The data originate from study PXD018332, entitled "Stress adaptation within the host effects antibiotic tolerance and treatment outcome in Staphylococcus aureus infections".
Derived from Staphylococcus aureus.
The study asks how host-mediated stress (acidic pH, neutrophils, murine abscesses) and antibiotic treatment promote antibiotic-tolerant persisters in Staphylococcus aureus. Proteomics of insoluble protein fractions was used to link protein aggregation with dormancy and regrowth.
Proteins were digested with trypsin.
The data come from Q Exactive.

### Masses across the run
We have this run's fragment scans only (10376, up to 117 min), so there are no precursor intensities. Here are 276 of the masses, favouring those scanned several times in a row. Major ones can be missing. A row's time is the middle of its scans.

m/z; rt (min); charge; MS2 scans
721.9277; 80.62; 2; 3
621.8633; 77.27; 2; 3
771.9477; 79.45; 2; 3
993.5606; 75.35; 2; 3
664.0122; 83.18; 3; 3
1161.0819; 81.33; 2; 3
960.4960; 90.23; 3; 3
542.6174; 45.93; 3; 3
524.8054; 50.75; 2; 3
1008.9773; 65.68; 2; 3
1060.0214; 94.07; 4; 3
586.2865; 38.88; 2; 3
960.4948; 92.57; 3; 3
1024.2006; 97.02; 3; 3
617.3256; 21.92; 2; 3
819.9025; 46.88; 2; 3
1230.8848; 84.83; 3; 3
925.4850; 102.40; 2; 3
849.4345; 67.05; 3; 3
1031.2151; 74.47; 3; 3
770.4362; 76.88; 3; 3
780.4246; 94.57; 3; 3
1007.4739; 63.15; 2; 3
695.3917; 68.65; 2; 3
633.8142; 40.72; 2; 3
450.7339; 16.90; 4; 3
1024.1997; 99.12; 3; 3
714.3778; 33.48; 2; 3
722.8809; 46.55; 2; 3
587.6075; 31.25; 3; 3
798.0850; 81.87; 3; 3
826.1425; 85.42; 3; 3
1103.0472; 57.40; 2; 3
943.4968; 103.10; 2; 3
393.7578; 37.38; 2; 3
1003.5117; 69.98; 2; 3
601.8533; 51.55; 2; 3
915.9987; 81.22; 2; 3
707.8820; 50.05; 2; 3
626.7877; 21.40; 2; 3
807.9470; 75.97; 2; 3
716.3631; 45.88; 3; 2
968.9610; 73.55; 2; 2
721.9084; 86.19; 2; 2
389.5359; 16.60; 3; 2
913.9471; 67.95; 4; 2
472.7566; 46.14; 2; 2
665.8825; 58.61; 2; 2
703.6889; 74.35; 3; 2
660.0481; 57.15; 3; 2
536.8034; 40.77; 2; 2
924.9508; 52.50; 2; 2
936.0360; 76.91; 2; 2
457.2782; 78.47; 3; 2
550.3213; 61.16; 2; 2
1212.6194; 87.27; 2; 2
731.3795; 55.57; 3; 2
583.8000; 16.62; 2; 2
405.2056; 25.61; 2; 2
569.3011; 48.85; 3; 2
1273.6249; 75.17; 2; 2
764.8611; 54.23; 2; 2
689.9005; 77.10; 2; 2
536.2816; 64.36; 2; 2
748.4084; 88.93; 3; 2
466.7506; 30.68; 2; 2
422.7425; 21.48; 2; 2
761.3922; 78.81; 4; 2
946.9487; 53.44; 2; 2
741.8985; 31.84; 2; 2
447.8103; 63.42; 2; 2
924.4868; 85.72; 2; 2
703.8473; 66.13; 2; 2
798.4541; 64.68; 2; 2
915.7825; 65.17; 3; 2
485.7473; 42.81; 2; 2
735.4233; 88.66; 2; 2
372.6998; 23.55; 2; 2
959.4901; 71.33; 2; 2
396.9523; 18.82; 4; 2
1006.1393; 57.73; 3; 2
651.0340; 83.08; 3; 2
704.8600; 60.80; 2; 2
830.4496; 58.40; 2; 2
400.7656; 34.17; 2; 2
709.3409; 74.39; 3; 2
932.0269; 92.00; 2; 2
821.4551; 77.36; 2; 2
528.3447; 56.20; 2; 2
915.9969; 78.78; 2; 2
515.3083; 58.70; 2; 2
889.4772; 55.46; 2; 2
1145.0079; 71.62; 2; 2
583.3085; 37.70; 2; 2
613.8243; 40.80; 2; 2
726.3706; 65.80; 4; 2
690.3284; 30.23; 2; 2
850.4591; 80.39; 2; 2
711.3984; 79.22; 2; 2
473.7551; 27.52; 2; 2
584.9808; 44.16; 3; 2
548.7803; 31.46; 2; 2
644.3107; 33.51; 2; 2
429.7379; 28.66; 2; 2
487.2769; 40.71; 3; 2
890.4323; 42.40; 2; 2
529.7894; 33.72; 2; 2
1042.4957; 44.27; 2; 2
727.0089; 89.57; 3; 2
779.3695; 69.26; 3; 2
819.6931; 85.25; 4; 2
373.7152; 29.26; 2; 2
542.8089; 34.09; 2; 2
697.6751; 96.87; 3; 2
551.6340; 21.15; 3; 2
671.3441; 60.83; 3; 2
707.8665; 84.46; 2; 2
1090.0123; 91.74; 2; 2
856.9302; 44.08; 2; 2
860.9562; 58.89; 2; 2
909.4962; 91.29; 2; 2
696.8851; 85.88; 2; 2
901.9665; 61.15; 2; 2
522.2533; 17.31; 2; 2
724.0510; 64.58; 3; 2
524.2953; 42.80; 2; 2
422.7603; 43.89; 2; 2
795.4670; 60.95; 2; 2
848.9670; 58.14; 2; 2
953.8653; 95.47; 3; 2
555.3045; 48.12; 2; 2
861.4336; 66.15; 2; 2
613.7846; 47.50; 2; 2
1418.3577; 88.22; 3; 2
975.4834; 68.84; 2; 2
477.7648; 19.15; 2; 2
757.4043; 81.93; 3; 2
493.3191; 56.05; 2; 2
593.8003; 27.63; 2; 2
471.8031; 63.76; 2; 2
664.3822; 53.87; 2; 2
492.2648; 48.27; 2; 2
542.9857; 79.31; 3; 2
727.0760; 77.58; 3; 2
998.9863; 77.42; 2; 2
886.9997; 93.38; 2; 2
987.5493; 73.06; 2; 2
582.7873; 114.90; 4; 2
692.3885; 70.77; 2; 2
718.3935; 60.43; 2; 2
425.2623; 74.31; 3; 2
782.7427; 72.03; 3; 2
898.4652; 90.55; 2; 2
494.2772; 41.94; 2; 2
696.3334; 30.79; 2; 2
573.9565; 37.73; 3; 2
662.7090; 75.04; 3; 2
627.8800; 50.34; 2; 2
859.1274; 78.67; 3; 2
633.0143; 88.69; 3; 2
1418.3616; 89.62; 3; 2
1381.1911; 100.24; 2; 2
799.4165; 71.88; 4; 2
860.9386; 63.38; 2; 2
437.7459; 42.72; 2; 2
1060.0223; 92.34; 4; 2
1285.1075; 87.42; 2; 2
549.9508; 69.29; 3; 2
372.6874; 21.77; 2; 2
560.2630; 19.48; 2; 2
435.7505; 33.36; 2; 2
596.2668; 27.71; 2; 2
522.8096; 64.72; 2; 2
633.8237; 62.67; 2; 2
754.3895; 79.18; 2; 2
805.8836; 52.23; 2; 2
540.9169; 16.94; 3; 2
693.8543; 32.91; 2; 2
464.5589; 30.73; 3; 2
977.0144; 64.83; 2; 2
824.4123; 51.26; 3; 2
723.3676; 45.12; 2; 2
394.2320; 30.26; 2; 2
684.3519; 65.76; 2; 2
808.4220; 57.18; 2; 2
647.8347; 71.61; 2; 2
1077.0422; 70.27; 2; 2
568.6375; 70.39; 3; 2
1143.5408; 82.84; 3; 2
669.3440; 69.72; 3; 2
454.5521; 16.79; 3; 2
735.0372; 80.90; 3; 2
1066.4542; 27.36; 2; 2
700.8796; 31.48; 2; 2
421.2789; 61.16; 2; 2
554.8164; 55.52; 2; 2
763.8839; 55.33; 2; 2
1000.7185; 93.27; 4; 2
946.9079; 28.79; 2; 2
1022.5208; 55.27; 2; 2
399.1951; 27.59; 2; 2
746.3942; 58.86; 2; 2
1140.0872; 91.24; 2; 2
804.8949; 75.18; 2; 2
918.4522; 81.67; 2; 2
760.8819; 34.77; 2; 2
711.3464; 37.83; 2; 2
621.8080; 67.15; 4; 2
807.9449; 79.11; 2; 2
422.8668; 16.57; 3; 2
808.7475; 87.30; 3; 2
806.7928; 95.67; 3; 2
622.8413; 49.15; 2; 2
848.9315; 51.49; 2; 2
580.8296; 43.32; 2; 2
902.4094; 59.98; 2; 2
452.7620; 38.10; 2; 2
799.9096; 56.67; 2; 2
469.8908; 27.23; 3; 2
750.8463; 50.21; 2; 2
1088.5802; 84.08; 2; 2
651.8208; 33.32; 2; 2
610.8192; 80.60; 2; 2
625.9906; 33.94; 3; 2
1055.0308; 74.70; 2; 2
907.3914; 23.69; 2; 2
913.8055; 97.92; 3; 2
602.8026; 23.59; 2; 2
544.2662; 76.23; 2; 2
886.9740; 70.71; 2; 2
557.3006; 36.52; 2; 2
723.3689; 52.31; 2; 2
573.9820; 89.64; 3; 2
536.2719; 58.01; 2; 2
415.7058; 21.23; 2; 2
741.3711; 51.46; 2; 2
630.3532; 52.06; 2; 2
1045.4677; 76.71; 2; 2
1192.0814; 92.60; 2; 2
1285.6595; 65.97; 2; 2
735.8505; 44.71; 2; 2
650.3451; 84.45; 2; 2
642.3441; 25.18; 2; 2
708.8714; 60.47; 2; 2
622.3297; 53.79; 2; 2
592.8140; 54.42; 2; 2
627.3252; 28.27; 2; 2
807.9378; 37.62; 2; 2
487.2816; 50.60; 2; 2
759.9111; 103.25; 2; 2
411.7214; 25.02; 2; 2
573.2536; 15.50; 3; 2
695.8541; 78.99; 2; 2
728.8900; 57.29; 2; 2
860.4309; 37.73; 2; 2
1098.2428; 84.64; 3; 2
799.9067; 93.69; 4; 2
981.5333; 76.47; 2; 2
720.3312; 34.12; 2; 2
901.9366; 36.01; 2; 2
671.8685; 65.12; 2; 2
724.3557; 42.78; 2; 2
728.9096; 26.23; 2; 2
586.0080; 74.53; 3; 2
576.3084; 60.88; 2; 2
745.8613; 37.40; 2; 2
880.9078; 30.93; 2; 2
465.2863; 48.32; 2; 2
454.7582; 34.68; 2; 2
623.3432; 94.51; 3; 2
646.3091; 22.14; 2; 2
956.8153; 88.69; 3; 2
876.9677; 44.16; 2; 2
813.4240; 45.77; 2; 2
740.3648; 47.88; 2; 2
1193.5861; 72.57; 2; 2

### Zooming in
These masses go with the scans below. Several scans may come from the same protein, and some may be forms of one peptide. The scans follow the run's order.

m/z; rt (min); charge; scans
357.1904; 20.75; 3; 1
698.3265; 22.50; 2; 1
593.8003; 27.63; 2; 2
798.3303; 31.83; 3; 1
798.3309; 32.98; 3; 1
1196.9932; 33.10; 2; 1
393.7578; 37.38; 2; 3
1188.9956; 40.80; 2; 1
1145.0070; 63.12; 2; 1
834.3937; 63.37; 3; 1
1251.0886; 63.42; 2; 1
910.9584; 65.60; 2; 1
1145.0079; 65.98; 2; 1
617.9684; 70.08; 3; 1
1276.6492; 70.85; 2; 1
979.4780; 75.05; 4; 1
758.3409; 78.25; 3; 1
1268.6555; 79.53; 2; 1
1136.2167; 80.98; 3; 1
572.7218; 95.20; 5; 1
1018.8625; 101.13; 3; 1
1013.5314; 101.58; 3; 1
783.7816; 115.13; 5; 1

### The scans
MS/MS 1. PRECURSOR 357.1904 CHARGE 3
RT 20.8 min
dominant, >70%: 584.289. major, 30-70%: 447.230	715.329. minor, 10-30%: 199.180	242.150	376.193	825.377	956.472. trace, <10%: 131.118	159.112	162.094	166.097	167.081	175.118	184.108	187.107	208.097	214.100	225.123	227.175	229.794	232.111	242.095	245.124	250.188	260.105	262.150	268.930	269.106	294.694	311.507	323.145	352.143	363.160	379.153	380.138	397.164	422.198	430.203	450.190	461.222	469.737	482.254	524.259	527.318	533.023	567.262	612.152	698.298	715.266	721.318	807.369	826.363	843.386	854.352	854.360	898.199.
Fragment annotation:
y(1) 175.118
y(2) 262.150
y(3) 376.193
y(4) 447.230
y(5) 584.289
y(6) 715.329
y(7) 843.386
y(7)++ 422.198
y(8) 956.472
b(2) 227.175
y(2)-NH3 245.124
y(4)-NH3 430.203
y(5)-NH3 567.262
y(6)-NH3 698.298
y(7)-H2O 825.377
y(7)-NH3 826.363
y(8)-H2O++ 469.737
a(2) 199.180
QM-CO internal 232.111
LQ internal 242.150
QM internal 260.105
MH internal 269.106
HAN internal 323.145
QMH internal 397.164
Ranking:
1) LLQMHANSR (0.99)
From: Elongation factor G (fusA, P68790)

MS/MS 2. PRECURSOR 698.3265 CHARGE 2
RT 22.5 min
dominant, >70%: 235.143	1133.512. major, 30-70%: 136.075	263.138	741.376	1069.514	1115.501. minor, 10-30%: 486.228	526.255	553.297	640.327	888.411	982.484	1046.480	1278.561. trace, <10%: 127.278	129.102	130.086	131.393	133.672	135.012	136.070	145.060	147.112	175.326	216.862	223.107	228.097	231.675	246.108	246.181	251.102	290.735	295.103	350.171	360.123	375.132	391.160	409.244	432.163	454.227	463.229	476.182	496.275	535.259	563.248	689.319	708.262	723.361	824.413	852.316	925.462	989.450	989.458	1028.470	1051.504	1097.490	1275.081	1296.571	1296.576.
Fragment annotation:
y(1) 147.112
y(2) 246.181
y(3) 409.244
y(4) 496.275
y(5) 553.297
y(6) 640.327
y(7) 741.376
y(8) 888.411
y(9) 989.458
y(10) 1046.480
y(11) 1133.512
y(12) 1296.576
b(2) 263.138
b(3) 350.171
y(1)-H2O 129.102
y(1)-NH3 130.086
y(7)-H2O 723.361
y(8)-CH4SO 824.413
y(9)-CH4SO 925.462
y(9)-H2O++ 486.228
y(10)-CH4SO 982.484
y(10)-H2O 1028.470
y(11)-CH4SO 1069.514
y(11)-H2O 1115.501
y(12)-H2O 1278.561
a(2) 235.143
precursor-H2O++ 689.319
SG internal 145.060
YS-CO internal 223.107
SGT-H2O internal 228.097
SGT internal 246.108
YS internal 251.102
Y immonium 136.075
Ranking:
1) VYSGTM[Oxidation]TSGSYVK (0.99)
From: Elongation factor G (fusA, P68790)

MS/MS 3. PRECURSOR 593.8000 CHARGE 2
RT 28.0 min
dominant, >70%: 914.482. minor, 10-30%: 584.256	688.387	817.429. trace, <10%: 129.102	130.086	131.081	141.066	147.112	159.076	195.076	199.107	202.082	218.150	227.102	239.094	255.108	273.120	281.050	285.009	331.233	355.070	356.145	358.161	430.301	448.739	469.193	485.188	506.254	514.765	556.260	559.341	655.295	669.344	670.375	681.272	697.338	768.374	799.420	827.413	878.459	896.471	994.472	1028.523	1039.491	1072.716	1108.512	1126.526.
Fragment annotation:
y(1) 147.112
y(2) 218.150
y(3) 331.233
y(4) 430.301
y(5) 559.341
y(6) 688.387
y(7) 817.429
y(8) 914.482
y(9) 1028.523
y(9)++ 514.765
b(2) 159.076
b(3) 273.120
y(1)-H2O 129.102
y(1)-NH3 130.086
y(6)-H2O 670.375
y(7)-H2O 799.420
y(8)-H2O 896.471
y(8)-H2O++ 448.739
y(9)-NH3++ 506.254
b(2)-H2O 141.066
b(3)-H2O 255.108
a(2) 131.081
PE-CO internal 199.107
SN internal 202.082
PE internal 227.102
PEE internal 356.145
EEV internal 358.161
PEEE internal 485.188
PEEEV internal 584.256
PEEEVI internal 697.338
Ranking:
1) ASNPEEEVIAK (0.99)
From: Elongation factor G (fusA, P68790)

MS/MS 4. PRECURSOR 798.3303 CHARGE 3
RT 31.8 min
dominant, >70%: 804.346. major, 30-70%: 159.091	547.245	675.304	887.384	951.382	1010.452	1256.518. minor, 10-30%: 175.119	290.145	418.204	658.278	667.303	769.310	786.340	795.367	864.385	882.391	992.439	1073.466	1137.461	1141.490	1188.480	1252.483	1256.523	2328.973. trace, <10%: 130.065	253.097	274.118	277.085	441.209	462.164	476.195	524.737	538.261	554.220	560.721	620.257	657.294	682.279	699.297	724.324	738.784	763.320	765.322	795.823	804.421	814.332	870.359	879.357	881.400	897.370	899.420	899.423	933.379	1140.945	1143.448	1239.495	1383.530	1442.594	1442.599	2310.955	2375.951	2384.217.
Fragment annotation:
y(1) 175.119
y(2) 290.145
y(3) 418.204
y(4) 547.245
y(5) 675.304
y(6) 804.346
y(7) 951.382
y(7)++ 476.195
y(8) 1137.461
y(9) 1252.483
y(10) 1383.530
b(5) 538.261
b(6) 667.303
b(7) 724.324
b(8) 795.367
b(9) 882.391
b(10) 1010.452
b(11) 1141.490
b(12) 1256.523
b(13) 1442.599
y(5)-H2O 657.294
y(5)-NH3 658.278
y(6)-H2O 786.340
y(7)-CH4SO 887.384
y(7)-H2O 933.379
y(8)-CH4SO 1073.466
y(8)-NH3++ 560.721
b(9)-H2O 864.385
b(10)-H2O 992.439
b(12)-NH3 1239.495
M[Oxidation]E internal 277.085
SQMD internal 462.164
W immonium 159.091
Ranking:
1) IGETHEGASQMDWM[Oxidation]EQEQDR (0.99)
From: Elongation factor G (fusA, P68790)

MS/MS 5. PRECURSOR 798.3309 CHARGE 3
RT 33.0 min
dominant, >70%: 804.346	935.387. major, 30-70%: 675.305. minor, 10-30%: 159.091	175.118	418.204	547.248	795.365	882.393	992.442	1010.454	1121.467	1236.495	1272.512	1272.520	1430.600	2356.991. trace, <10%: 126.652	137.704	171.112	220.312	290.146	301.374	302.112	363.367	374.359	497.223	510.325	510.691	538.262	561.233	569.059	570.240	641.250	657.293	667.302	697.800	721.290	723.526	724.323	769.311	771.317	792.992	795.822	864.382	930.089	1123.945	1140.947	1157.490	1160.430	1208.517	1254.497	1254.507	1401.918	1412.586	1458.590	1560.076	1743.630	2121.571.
The same precursor as scan 4. A modification may sit on another residue here, which would move the fragments between the two sites. Shared peaks include scan 4's b(9), b(10), y(1), y(2), y(3), y(4), y(5) and y(6).
Fragment annotation:
y(1) 175.118
y(2) 290.146
y(3) 418.204
y(4) 547.248
y(5) 675.305
y(6) 804.346
y(7) 935.387
y(8) 1121.467
y(8)++ 561.233
y(9) 1236.495
b(2) 171.112
b(5) 538.262
b(6) 667.302
b(7) 724.323
b(8) 795.365
b(9) 882.393
b(10) 1010.454
b(11) 1157.490
b(12) 1272.520
b(13) 1458.590
y(5)-H2O 657.293
b(9)-H2O 864.382
b(10)-H2O 992.442
b(10)-NH3++ 497.223
b(11)-H2O++ 570.240
b(12)-CH4SO 1208.517
b(12)-H2O 1254.507
b(13)-NH3++ 721.290
a(13) 1430.600
DW internal 302.112
W immonium 159.091
Ranking:
1) IGETHEGASQM[Oxidation]DWMEQEQDR (0.99)
From: Elongation factor G (fusA, P68790)

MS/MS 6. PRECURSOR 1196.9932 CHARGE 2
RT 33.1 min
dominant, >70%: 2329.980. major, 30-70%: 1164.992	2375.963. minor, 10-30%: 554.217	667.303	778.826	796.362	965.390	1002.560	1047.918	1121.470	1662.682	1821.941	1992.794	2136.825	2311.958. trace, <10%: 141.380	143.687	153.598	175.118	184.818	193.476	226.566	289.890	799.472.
The same neutral mass as scan 5, in a different charge state and at about the same time. The peaks in common include scan 5's b(6), y(1) and y(8).
Fragment annotation:
y(1) 175.118
y(8) 1121.470
y(16) 1992.794
b(6) 667.303
y(14)-CH4SO 1662.682
precursor-CH4SO++ 1164.992
Ranking:
1) IGETHEGASQM[Oxidation]DWMEQEQDR (0.60)
2) something else (0.40)
From: Elongation factor G (fusA, P68790), if the peptide is right

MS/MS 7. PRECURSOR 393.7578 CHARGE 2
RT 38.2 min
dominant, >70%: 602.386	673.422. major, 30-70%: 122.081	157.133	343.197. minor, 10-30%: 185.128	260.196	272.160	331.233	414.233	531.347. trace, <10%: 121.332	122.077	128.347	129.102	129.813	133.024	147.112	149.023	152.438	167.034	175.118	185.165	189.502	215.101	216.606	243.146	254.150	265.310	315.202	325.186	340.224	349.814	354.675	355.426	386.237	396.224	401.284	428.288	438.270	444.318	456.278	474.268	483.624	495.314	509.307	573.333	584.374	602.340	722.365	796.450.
Fragment annotation:
y(1) 147.112
y(2) 260.196
y(3) 331.233
y(4) 444.318
y(5) 531.347
y(6) 602.386
y(7) 673.422
b(2) 185.128
b(4) 343.197
b(5) 456.278
y(1)-H2O 129.102
y(6)-H2O 584.374
b(4)-H2O 325.186
b(5)-H2O 438.270
b(6)-H2O 509.307
a(2) 157.133
a(4) 315.202
a(5) 428.288
ASL-H2O internal 254.150
ASL internal 272.160
Ranking:
1) IAASLALK (0.99)
From: Elongation factor G (fusA, P68790)

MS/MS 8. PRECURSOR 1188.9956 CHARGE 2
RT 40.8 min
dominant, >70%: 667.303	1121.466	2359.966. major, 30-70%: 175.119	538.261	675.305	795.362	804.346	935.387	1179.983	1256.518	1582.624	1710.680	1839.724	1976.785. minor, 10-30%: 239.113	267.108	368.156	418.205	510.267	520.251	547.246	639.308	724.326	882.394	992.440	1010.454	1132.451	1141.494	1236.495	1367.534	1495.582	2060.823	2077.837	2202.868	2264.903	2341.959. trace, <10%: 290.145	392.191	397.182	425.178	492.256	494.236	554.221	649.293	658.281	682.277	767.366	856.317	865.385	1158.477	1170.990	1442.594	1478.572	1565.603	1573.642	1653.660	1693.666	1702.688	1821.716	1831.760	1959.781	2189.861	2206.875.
Against scan 4, the neutral mass is about 15.99 Da lighter. Shared peaks include that scan's b(12), b(13), y(1), y(2), y(3), y(4), y(5) and y(6). Moved by the same mass: scan 4's y(7) to 935.387, y(8) to 1121.466, y(9) to 1236.495, y(10) to 1367.534.
Fragment annotation:
y(1) 175.119
y(2) 290.145
y(3) 418.205
y(4) 547.246
y(5) 675.305
y(6) 804.346
y(7) 935.387
y(8) 1121.466
y(9) 1236.495
y(10) 1367.534
y(11) 1495.582
y(12) 1582.624
y(13) 1653.660
y(14) 1710.680
y(15) 1839.724
y(16) 1976.785
y(17) 2077.837
y(18) 2206.875
y(19)++ 1132.451
b(5) 538.261
b(6) 667.303
b(7) 724.326
b(8) 795.362
b(9) 882.394
b(10) 1010.454
b(11) 1141.494
b(12) 1256.518
b(13) 1442.594
b(14) 1573.642
b(15) 1702.688
b(17) 1959.781
b(19) 2202.868
y(5)-NH3 658.281
y(11)-NH3 1478.572
y(12)-NH3 1565.603
y(14)-NH3 1693.666
y(15)-H2O 1821.716
y(18)-NH3 2189.861
b(5)-H2O 520.251
b(6)-H2O 649.293
b(10)-H2O 992.440
a(5) 510.267
a(6) 639.308
a(8) 767.366
precursor-H2O++ 1179.983
TH internal 239.113
HE internal 267.108
ETH internal 368.156
GETH internal 425.178
Ranking:
1) IGETHEGASQMDWMEQEQDR (0.99)
From: Elongation factor G (fusA, P68790)

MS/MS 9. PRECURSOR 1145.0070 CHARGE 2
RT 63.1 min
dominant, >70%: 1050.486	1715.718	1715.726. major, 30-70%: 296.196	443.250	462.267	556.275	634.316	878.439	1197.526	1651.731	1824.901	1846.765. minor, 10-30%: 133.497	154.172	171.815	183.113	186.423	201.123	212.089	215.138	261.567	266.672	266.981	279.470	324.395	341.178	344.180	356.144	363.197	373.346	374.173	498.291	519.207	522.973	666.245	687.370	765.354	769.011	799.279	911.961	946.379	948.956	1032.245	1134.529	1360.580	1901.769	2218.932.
Fragment annotation:
y(3) 363.197
y(4) 462.267
y(6) 634.316
y(7) 765.354
y(8) 878.439
y(10) 1050.486
y(11) 1197.526
y(12) 1360.580
y(15) 1715.726
y(16) 1846.765
b(2) 201.123
b(4) 443.250
y(15)-CH4SO 1651.731
b(2)-H2O 183.113
b(3)-H2O 296.196
b(5)-H2O 556.275
TI internal 215.138
TIE internal 344.180
PEE internal 356.144
IEM internal 374.173
PEEY internal 519.207
PEEYM[Oxidation] internal 666.245
Ranking:
1) VTIEMPEEYM[Oxidation]GDIMGDVTSR (0.99)
From: Elongation factor G (fusA, P68790)

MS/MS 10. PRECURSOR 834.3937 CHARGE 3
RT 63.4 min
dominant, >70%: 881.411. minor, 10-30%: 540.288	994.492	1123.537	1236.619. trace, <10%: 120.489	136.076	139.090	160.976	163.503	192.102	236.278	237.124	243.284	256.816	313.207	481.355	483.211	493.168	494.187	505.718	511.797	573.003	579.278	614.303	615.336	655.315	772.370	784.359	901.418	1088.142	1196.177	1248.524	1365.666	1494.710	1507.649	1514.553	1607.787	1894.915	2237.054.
Fragment annotation:
y(4) 540.288
y(5) 655.315
y(6) 784.359
y(7) 881.411
y(8) 994.492
y(9) 1123.537
y(10) 1236.619
y(11) 1365.666
y(12) 1494.710
y(13) 1607.787
y(16) 1894.915
y(19) 2237.054
b(4) 494.187
b(11)-NH3 1248.524
a(2) 237.124
Y immonium 136.076
Ranking:
1) YTNDLGTEIEEIEIPEDHLDR (0.99)
From: Elongation factor G (fusA, P68790)

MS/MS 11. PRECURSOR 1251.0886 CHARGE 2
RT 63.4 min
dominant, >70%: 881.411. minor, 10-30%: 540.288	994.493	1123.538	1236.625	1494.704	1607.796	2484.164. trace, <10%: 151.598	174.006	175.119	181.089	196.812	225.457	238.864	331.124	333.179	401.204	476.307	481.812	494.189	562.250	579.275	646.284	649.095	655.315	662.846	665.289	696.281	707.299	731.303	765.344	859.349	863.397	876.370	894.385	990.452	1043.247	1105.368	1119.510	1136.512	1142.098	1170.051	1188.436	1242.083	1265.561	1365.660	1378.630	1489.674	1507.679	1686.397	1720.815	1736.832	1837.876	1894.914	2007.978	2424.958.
Same neutral mass as scan 10, at another charge and at about the same time. Recurring here: that scan's y(7), y(8), y(9), y(10), y(11), y(12), y(13) and y(16).
Fragment annotation:
y(1) 175.119
y(4) 540.288
y(5) 655.315
y(7) 881.411
y(8) 994.493
y(9) 1123.538
y(10) 1236.625
y(11) 1365.660
y(12) 1494.704
y(13) 1607.796
y(14) 1736.832
y(15) 1837.876
y(16) 1894.914
y(17) 2007.978
b(4) 494.189
b(7) 765.344
b(8) 894.385
b(10) 1136.512
b(11) 1265.561
b(12) 1378.630
b(13) 1507.679
y(7)-H2O 863.397
b(6)-H2O 646.284
b(8)-H2O 876.370
b(9)-NH3 990.452
b(13)-H2O 1489.674
precursor-H2O++ 1242.083
TND internal 331.124
LGTE internal 401.204
PEDHLD internal 707.299
Ranking:
1) YTNDLGTEIEEIEIPEDHLDR (0.99)
From: Elongation factor G (fusA, P68790)

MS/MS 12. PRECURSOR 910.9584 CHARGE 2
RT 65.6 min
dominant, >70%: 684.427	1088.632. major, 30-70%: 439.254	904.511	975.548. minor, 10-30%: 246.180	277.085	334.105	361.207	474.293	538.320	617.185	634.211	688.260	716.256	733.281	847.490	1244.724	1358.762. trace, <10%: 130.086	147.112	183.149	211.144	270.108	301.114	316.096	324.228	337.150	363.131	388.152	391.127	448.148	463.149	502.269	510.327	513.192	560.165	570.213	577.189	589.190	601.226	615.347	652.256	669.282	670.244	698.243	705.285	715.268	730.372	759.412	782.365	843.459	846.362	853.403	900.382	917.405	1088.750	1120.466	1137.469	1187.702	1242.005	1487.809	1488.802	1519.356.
Fragment annotation:
y(1) 147.112
y(2) 246.180
y(3) 361.207
y(4) 474.293
y(6) 684.427
y(7) 847.490
y(8) 904.511
y(9) 975.548
y(10) 1088.632
y(11) 1187.702
y(12) 1244.724
y(13) 1358.762
y(14) 1487.809
b(3) 334.105
b(4) 463.149
b(5) 577.189
b(6) 634.211
b(7) 733.281
b(8) 846.362
b(9) 917.405
y(1)-NH3 130.086
b(3)-CH4SO 270.108
b(3)-H2O 316.096
b(5)-CH4SO 513.192
b(5)-NH3 560.165
b(6)-CH4SO 570.213
b(6)-NH3 617.185
b(7)-CH4SO 669.282
b(7)-H2O 715.268
b(7)-NH3 716.256
b(8)-CH4SO 782.365
b(9)-CH4SO 853.403
b(9)-NH3 900.382
b(11)-NH3 1120.466
a(7) 705.285
PL-CO internal 183.149
PL internal 211.144
M[Oxidation]E internal 277.085
ENG internal 301.114
PLI internal 324.228
M[Oxidation]EN internal 391.127
PLID internal 439.254
M[Oxidation]ENG internal 448.148
PLIDV internal 538.320
Ranking:
1) DAM[Oxidation]ENGVLAGYPLIDVK (0.99)
From: Elongation factor G (fusA, P68790)

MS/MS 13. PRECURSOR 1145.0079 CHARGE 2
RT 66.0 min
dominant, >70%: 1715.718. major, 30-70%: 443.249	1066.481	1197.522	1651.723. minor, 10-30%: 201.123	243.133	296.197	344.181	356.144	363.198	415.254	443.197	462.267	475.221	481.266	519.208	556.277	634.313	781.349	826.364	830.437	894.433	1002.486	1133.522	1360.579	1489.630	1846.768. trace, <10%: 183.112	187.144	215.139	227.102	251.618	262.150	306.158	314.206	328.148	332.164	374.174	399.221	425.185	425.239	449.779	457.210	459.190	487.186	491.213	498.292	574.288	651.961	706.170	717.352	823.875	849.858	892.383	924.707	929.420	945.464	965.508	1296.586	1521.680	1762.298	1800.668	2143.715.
Same precursor as scan 9, but 3 min later. A modification may sit on another residue here, which would move the fragments between the two sites. The peaks in common include that scan's b(4), y(3), y(4), y(6), y(11), y(12), y(15) and y(16).
Fragment annotation:
y(2) 262.150
y(3) 363.198
y(4) 462.267
y(6) 634.313
y(7) 781.349
y(8) 894.433
y(10) 1066.481
y(11) 1197.522
y(12) 1360.579
y(13) 1489.630
y(15) 1715.718
y(16) 1846.768
b(2) 201.123
b(3) 314.206
b(4) 443.249
b(5) 574.288
b(8) 929.420
y(7)-CH4SO 717.352
y(8)-CH4SO 830.437
y(9)-CH4SO 945.464
y(10)-CH4SO 1002.486
y(11)-CH4SO 1133.522
y(12)-CH4SO 1296.586
y(15)-CH4SO 1651.723
y(15)-NH3++ 849.858
b(2)-H2O 183.112
b(3)-H2O 296.197
b(4)-H2O 425.239
b(5)-H2O 556.277
a(4) 415.254
TI-CO internal 187.144
TI internal 215.139
PE internal 227.102
IE internal 243.133
TIE internal 344.181
PEE internal 356.144
IEM internal 374.174
TIEM internal 475.221
EMPE internal 487.186
PEEY internal 519.208
Ranking:
1) VTIEMPEEYMGDIM[Oxidation]GDVTSR (0.99)
From: Elongation factor G (fusA, P68790)

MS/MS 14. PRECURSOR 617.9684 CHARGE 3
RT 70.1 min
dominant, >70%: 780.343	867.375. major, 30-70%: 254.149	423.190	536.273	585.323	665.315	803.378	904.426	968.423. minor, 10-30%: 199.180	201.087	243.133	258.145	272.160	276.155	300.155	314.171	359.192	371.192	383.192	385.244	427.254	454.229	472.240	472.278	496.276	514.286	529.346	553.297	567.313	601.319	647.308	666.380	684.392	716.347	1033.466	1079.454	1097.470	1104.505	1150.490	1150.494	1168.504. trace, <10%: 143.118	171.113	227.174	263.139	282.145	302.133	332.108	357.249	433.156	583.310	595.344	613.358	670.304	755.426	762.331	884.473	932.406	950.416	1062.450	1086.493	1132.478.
Fragment annotation:
y(2) 276.155
y(3) 423.190
y(4) 536.273
y(5) 665.315
y(6) 780.343
y(7) 867.375
y(8) 968.423
y(9) 1097.470
y(10) 1168.504
b(3) 272.160
b(4) 385.244
b(5) 514.286
b(6) 585.323
b(7) 684.392
b(8) 755.426
b(9) 884.473
y(2)-H2O 258.145
y(3)-CH4SO 359.192
y(4)-CH4SO 472.278
y(5)-CH4SO 601.319
y(5)-H2O 647.308
y(6)-CH4SO 716.347
y(6)-H2O 762.331
y(7)-CH4SO 803.378
y(8)-CH4SO 904.426
y(8)-H2O 950.416
y(9)-CH4SO 1033.466
y(9)-H2O 1079.454
y(10)-CH4SO 1104.505
y(10)-H2O 1150.494
b(3)-H2O 254.149
b(5)-H2O 496.276
b(6)-H2O 567.313
b(7)-H2O 666.380
a(4) 357.249
AV-CO internal 143.118
AV internal 171.113
LI-CO internal 199.180
EA internal 201.087
LI internal 227.174
IE internal 243.133
EAV-H2O internal 282.145
EAV internal 300.155
AET internal 302.133
IEA internal 314.171
SDE internal 332.108
EAVA internal 371.192
LIEA internal 427.254
ETSD internal 433.156
Ranking:
1) ASLIEAVAETSDELM[Oxidation]EK (0.99)
From: Elongation factor G (fusA, P68790)

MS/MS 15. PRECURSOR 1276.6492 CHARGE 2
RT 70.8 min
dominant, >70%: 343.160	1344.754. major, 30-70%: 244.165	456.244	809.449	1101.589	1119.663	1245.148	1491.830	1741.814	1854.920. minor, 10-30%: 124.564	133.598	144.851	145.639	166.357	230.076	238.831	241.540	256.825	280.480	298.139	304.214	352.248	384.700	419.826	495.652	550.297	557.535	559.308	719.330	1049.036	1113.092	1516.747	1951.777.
Fragment annotation:
y(2) 244.165
y(5) 559.308
y(7) 809.449
y(12) 1344.754
y(13) 1491.830
y(16) 1854.920
y(18)++ 1049.036
b(2) 230.076
b(3) 343.160
b(4) 456.244
Ranking:
1) NDIILESM[Oxidation]EFPEPVIHLSVEPK (0.90)
From: Elongation factor G (fusA, P68790)

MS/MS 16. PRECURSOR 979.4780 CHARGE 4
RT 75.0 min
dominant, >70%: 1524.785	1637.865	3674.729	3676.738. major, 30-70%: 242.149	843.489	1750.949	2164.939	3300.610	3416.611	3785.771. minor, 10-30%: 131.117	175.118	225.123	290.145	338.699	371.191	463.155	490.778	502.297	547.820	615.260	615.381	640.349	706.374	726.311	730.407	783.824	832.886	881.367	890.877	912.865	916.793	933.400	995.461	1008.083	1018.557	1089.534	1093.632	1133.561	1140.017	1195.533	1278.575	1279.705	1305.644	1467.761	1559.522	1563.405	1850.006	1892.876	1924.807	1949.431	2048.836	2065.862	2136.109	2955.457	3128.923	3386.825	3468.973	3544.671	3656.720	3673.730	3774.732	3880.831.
Fragment annotation:
y(1) 175.118
y(2) 290.145
y(4) 502.297
y(5) 615.381
y(6) 730.407
y(7) 843.489
y(8)++ 490.778
y(9) 1093.632
y(11) 1279.705
y(11)++ 640.349
y(13) 1467.761
y(14) 1524.785
y(15) 1637.865
y(16) 1750.949
y(17) 1850.006
y(24)++ 1305.644
y(27) 2955.457
y(30) 3300.610
y(32) 3544.671
y(33) 3673.730
b(2) 242.149
b(3) 371.191
b(5) 615.260
b(18) 2065.862
b(19) 2164.939
y(33)-NH3 3656.720
y(34)-NH3++ 1892.876
b(2)-NH3 225.123
b(15)-H2O++ 881.367
b(18)-NH3 2048.836
y(33) 13C 3674.729
Ranking:
1) LQEEDPTFHAHTDEETGQVIIGGMGELHLDILVDR (0.99)
From: Elongation factor G (fusA, P68790)

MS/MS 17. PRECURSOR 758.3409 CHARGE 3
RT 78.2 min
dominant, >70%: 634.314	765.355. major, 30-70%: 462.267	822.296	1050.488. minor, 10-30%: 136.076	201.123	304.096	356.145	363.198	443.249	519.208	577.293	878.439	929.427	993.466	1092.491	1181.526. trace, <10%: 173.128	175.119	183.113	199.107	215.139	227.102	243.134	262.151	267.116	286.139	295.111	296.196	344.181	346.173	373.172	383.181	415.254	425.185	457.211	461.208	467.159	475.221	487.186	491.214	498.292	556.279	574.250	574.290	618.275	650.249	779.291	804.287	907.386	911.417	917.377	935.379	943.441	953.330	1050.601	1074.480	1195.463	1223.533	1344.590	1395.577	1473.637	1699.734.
Compared with scan 9, the neutral mass is about 16.00 Da lighter. Recurring here: scan 9's b(2), b(4), y(3), y(4), y(6), y(7), y(8) and y(10). Moved by the same mass: that scan's y(11) to 1181.526, y(12) to 1344.590, y(15) to 1699.734.
Fragment annotation:
y(1) 175.119
y(2) 262.151
y(3) 363.198
y(4) 462.267
y(5) 577.293
y(6) 634.314
y(7) 765.355
y(7)++ 383.181
y(8) 878.439
y(9) 993.466
y(10) 1050.488
y(11) 1181.526
y(12) 1344.590
y(13) 1473.637
y(15) 1699.734
b(2) 201.123
b(4) 443.249
b(5) 574.290
b(8) 929.427
b(9) 1092.491
b(10) 1223.533
b(12) 1395.577
y(3)-NH3 346.173
b(2)-H2O 183.113
b(3)-H2O 296.196
b(5)-H2O 556.279
b(8)-H2O 911.417
b(9)-H2O 1074.480
a(2) 173.128
a(4) 415.254
PE-CO internal 199.107
TI internal 215.139
PE internal 227.102
IE internal 243.134
YM-CO internal 267.116
GDI internal 286.139
YM internal 295.111
MGD internal 304.096
TIE internal 344.181
PEE internal 356.145
GDVT internal 373.172
YMGD internal 467.159
TIEM internal 475.221
EMPE internal 487.186
PEEY internal 519.208
PEEYM internal 650.249
Y immonium 136.076
Ranking:
1) VTIEMPEEYMGDIMGDVTSR (0.99)
From: Elongation factor G (fusA, P68790)

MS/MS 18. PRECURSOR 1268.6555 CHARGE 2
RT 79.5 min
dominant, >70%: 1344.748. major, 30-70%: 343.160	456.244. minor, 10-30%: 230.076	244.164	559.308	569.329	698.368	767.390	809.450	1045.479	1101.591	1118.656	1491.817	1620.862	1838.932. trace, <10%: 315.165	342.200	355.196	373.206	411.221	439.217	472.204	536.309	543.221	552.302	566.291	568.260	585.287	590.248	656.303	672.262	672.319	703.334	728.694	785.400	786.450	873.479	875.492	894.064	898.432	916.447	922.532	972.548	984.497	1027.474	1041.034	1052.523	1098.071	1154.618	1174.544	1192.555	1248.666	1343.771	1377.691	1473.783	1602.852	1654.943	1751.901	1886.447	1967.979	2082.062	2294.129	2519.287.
Against scan 15, the neutral mass is about 15.99 Da lighter. The peaks in common include that scan's b(2), b(3), b(4), y(2), y(5), y(7), y(12) and y(13). Moved by the same mass, divided by the ion's charge: scan 15's y(16) to 1838.932, y(18)++ to 1041.034.
Fragment annotation:
y(2) 244.164
y(3) 373.206
y(5) 559.308
y(7) 809.450
y(8) 922.532
y(10) 1118.656
y(12) 1344.748
y(13) 1491.817
y(14) 1620.862
y(15) 1751.901
y(16) 1838.932
y(17) 1967.979
y(17)++ 984.497
y(18)++ 1041.034
b(2) 230.076
b(3) 343.160
b(4) 456.244
b(5) 569.329
b(6) 698.368
b(7) 785.400
b(8) 916.447
b(9) 1045.479
b(10) 1192.555
y(3)-H2O 355.196
y(14)-H2O 1602.852
b(4)-NH3 439.217
b(5)-NH3 552.302
b(7)-H2O 767.390
b(8)-H2O 898.432
b(9)-H2O 1027.474
b(10)-H2O 1174.544
a(3) 315.165
DII internal 342.200
PEPVI internal 536.309
Ranking:
1) NDIILESMEFPEPVIHLSVEPK (0.99)
From: Elongation factor G (fusA, P68790)

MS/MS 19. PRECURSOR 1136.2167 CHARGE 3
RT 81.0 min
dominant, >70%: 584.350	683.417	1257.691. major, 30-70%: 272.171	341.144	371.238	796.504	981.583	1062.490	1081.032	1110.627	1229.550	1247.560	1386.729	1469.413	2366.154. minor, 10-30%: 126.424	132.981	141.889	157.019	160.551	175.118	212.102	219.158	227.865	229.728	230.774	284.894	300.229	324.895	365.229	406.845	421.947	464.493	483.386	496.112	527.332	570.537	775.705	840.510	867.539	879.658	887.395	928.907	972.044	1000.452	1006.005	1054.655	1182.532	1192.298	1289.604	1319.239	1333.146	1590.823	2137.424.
Fragment annotation:
y(1) 175.118
y(2) 272.171
y(3) 371.238
y(5) 527.332
y(6) 584.350
y(7) 683.417
y(8) 796.504
y(9) 867.539
y(10) 981.583
y(11) 1110.627
y(12) 1257.691
y(13) 1386.729
y(15) 1590.823
b(11) 1247.560
b(11)-H2O 1229.550
b(18)-NH3++ 928.907
PN internal 212.102
PNE internal 341.144
Ranking:
1) GQYGDVHIEFTPNETGAGFEFENAIVGGVVPR (0.90)
From: Elongation factor G (fusA, P68790)

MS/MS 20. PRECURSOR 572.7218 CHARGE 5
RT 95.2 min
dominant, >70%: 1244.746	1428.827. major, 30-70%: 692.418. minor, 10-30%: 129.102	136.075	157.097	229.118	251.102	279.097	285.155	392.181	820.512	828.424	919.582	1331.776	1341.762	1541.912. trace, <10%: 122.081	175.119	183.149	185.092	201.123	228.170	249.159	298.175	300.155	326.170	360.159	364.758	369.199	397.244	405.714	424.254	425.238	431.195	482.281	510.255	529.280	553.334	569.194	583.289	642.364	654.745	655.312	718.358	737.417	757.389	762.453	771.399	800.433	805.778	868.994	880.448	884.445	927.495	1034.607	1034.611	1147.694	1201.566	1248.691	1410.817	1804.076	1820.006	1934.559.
Fragment annotation:
y(1) 175.119
y(3) 369.199
y(4) 482.281
y(6) 692.418
y(7) 820.512
y(8) 919.582
y(9) 1034.611
y(10) 1147.694
y(11) 1244.746
y(12) 1331.776
y(13) 1428.827
y(14) 1541.912
y(16) 1820.006
b(2) 157.097
b(3) 285.155
b(5) 529.280
b(6) 642.364
b(7) 757.389
b(8) 828.424
b(9) 927.495
y(13)-H2O 1410.817
y(14)-H2O++ 762.453
a(2) 129.102
a(8) 800.433
PS internal 185.092
LD-CO internal 201.123
VK internal 228.170
LD internal 229.118
DY-CO internal 251.102
DY internal 279.097
LPS internal 298.175
LDA internal 300.155
PLD internal 326.170
MLD internal 360.159
IDY internal 392.181
PLDV internal 425.238
MLDA internal 431.195
PSPLD internal 510.255
PLDVK internal 553.334
Y immonium 136.075
Ranking:
1) GVQLMLDAVIDYLPSPLDVKPIIGHR (0.99)
From: Elongation factor G (fusA, P68790)

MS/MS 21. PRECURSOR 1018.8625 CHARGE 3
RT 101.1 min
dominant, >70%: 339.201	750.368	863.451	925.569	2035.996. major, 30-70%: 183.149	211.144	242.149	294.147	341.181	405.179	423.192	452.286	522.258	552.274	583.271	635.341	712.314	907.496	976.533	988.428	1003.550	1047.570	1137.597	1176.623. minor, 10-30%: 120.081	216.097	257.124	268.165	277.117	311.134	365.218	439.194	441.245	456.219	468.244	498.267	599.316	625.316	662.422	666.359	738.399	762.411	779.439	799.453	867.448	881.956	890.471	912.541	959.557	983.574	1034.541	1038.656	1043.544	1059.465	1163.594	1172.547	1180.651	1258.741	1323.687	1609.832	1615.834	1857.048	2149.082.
Fragment annotation:
y(2) 294.147
y(3) 423.192
y(4) 522.258
y(5) 635.341
y(6) 750.368
y(7) 863.451
y(8) 976.533
y(9) 1047.570
y(10) 1176.623
y(11) 1323.687
b(2) 242.149
b(5) 498.267
b(7) 666.359
b(8) 779.439
b(9) 907.496
y(2)-NH3 277.117
y(3)-H2O 405.179
y(7)-CH4SO 799.453
y(8)-CH4SO 912.541
y(9)-CH4SO 983.574
b(6)-NH3 552.274
b(8)-NH3 762.411
b(9)-NH3 890.471
b(10)-NH3 1003.550
PI-CO internal 183.149
PI internal 211.144
ANA internal 257.124
PIG internal 268.165
PIQ internal 339.201
PIQL internal 452.286
PIGAE internal 468.244
PIGAED internal 583.271
PIQLPI internal 662.422
F immonium 120.081
Ranking:
1) LQANAAPIQLPIGAEDEFEAIIDLVEM[Oxidation]K (0.99)
From: Elongation factor G (fusA, P68790)

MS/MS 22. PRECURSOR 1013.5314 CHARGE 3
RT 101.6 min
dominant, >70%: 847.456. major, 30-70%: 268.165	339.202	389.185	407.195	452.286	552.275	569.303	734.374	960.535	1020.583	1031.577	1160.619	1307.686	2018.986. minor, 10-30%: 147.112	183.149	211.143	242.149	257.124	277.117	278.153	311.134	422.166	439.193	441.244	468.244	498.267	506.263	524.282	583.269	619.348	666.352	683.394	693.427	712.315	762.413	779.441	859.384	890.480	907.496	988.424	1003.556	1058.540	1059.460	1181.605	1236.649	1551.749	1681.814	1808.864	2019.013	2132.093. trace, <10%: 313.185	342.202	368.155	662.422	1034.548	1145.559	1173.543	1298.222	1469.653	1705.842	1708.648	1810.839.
Against scan 21, this peptide measures about 15.99 Da lighter. Shared peaks include that scan's b(2), b(5), b(7), b(8) and b(9). Moved by the same mass: scan 21's y(2) to 278.153, y(3) to 407.195, y(4) to 506.263, y(5) to 619.348, y(6) to 734.374.
Fragment annotation:
y(1) 147.112
y(2) 278.153
y(3) 407.195
y(4) 506.263
y(5) 619.348
y(6) 734.374
y(7) 847.456
y(8) 960.535
y(9) 1031.577
y(10) 1160.619
y(11) 1307.686
y(13) 1551.749
y(16) 1808.864
y(18) 2018.986
y(19) 2132.093
b(2) 242.149
b(3) 313.185
b(5) 498.267
b(6) 569.303
b(7) 666.352
b(8) 779.441
b(9) 907.496
b(10) 1020.583
y(3)-H2O 389.185
b(6)-NH3 552.275
b(8)-NH3 762.413
b(9)-NH3 890.480
b(10)-NH3 1003.556
PI-CO internal 183.149
PI internal 211.143
ANA internal 257.124
PIG internal 268.165
EF internal 277.117
PIQ internal 339.202
IID internal 342.202
PIQL internal 452.286
PIGAE internal 468.244
PIGAED internal 583.269
PIQLPI internal 662.422
Ranking:
1) LQANAAPIQLPIGAEDEFEAIIDLVEMK (0.99)
From: Elongation factor G (fusA, P68790)

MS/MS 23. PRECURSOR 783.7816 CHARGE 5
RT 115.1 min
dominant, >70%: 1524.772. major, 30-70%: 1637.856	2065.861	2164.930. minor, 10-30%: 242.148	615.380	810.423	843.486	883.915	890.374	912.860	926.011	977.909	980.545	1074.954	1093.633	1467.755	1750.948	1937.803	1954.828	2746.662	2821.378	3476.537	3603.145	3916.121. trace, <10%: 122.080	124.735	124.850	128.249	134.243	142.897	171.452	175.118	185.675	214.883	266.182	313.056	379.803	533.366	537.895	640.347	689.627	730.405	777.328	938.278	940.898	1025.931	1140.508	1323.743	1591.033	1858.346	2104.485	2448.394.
The same neutral mass as scan 16, at another charge, but 40 min later. The peaks in common include that scan's y(6), y(7), y(9), y(11)++, y(13), y(14), y(15) and y(16).
Fragment annotation:
y(1) 175.118
y(5) 615.380
y(6) 730.405
y(7) 843.486
y(8) 980.545
y(9) 1093.633
y(11)++ 640.347
y(13) 1467.755
y(14) 1524.772
y(15) 1637.856
y(16) 1750.948
b(2) 242.148
b(15)++ 890.374
b(16)++ 940.898
b(17) 1937.803
b(18) 2065.861
b(19) 2164.930
y(15)-H2O++ 810.423
Ranking:
1) LQEEDPTFHAHTDEETGQVIIGGMGELHLDILVDR (0.90)
From: Elongation factor G (fusA, P68790)

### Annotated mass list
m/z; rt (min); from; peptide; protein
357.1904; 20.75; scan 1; LLQMHANSR; fusA
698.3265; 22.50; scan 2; VYSGTM[Oxidation]TSGSYVK; fusA
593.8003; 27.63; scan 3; ASNPEEEVIAK; fusA
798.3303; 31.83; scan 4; IGETHEGASQMDWM[Oxidation]EQEQDR; fusA
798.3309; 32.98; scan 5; IGETHEGASQM[Oxidation]DWMEQEQDR; fusA
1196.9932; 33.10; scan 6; IGETHEGASQM[Oxidation]DWMEQEQDR (uncertain); fusA, if the peptide is right
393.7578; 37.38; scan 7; IAASLALK; fusA
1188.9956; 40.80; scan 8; IGETHEGASQMDWMEQEQDR; fusA
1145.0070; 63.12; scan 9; VTIEMPEEYM[Oxidation]GDIMGDVTSR; fusA
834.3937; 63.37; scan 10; YTNDLGTEIEEIEIPEDHLDR; fusA
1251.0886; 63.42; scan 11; YTNDLGTEIEEIEIPEDHLDR; fusA
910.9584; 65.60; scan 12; DAM[Oxidation]ENGVLAGYPLIDVK; fusA
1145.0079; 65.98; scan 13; VTIEMPEEYMGDIM[Oxidation]GDVTSR; fusA
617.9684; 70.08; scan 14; ASLIEAVAETSDELM[Oxidation]EK; fusA
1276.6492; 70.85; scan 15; NDIILESM[Oxidation]EFPEPVIHLSVEPK; fusA
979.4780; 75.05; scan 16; LQEEDPTFHAHTDEETGQVIIGGMGELHLDILVDR; fusA
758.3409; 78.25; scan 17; VTIEMPEEYMGDIMGDVTSR; fusA
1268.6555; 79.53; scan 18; NDIILESMEFPEPVIHLSVEPK; fusA
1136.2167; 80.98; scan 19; GQYGDVHIEFTPNETGAGFEFENAIVGGVVPR; fusA
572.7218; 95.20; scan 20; GVQLMLDAVIDYLPSPLDVKPIIGHR; fusA
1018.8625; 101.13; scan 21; LQANAAPIQLPIGAEDEFEAIIDLVEM[Oxidation]K; fusA
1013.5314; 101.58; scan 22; LQANAAPIQLPIGAEDEFEAIIDLVEMK; fusA
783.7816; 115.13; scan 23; LQEEDPTFHAHTDEETGQVIIGGMGELHLDILVDR; fusA

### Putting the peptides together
- Scans 1, 2, 3, 4, 5, 7, 8, 9, 10, 11, 12, 13, 14, 15, 16, 17, 18, 19, 20, 21, 22 and 23: 14 peptides of Elongation factor G (fusA, P68790). These scans cover residues 40-59, 155-182, 186-206, 212-228, 266-302, 330-342, 355-363, 394-415, 430-464, 504-535, 547-563, 583-590 and 607-626 of its 693 residues. Scan 6 may belong here too.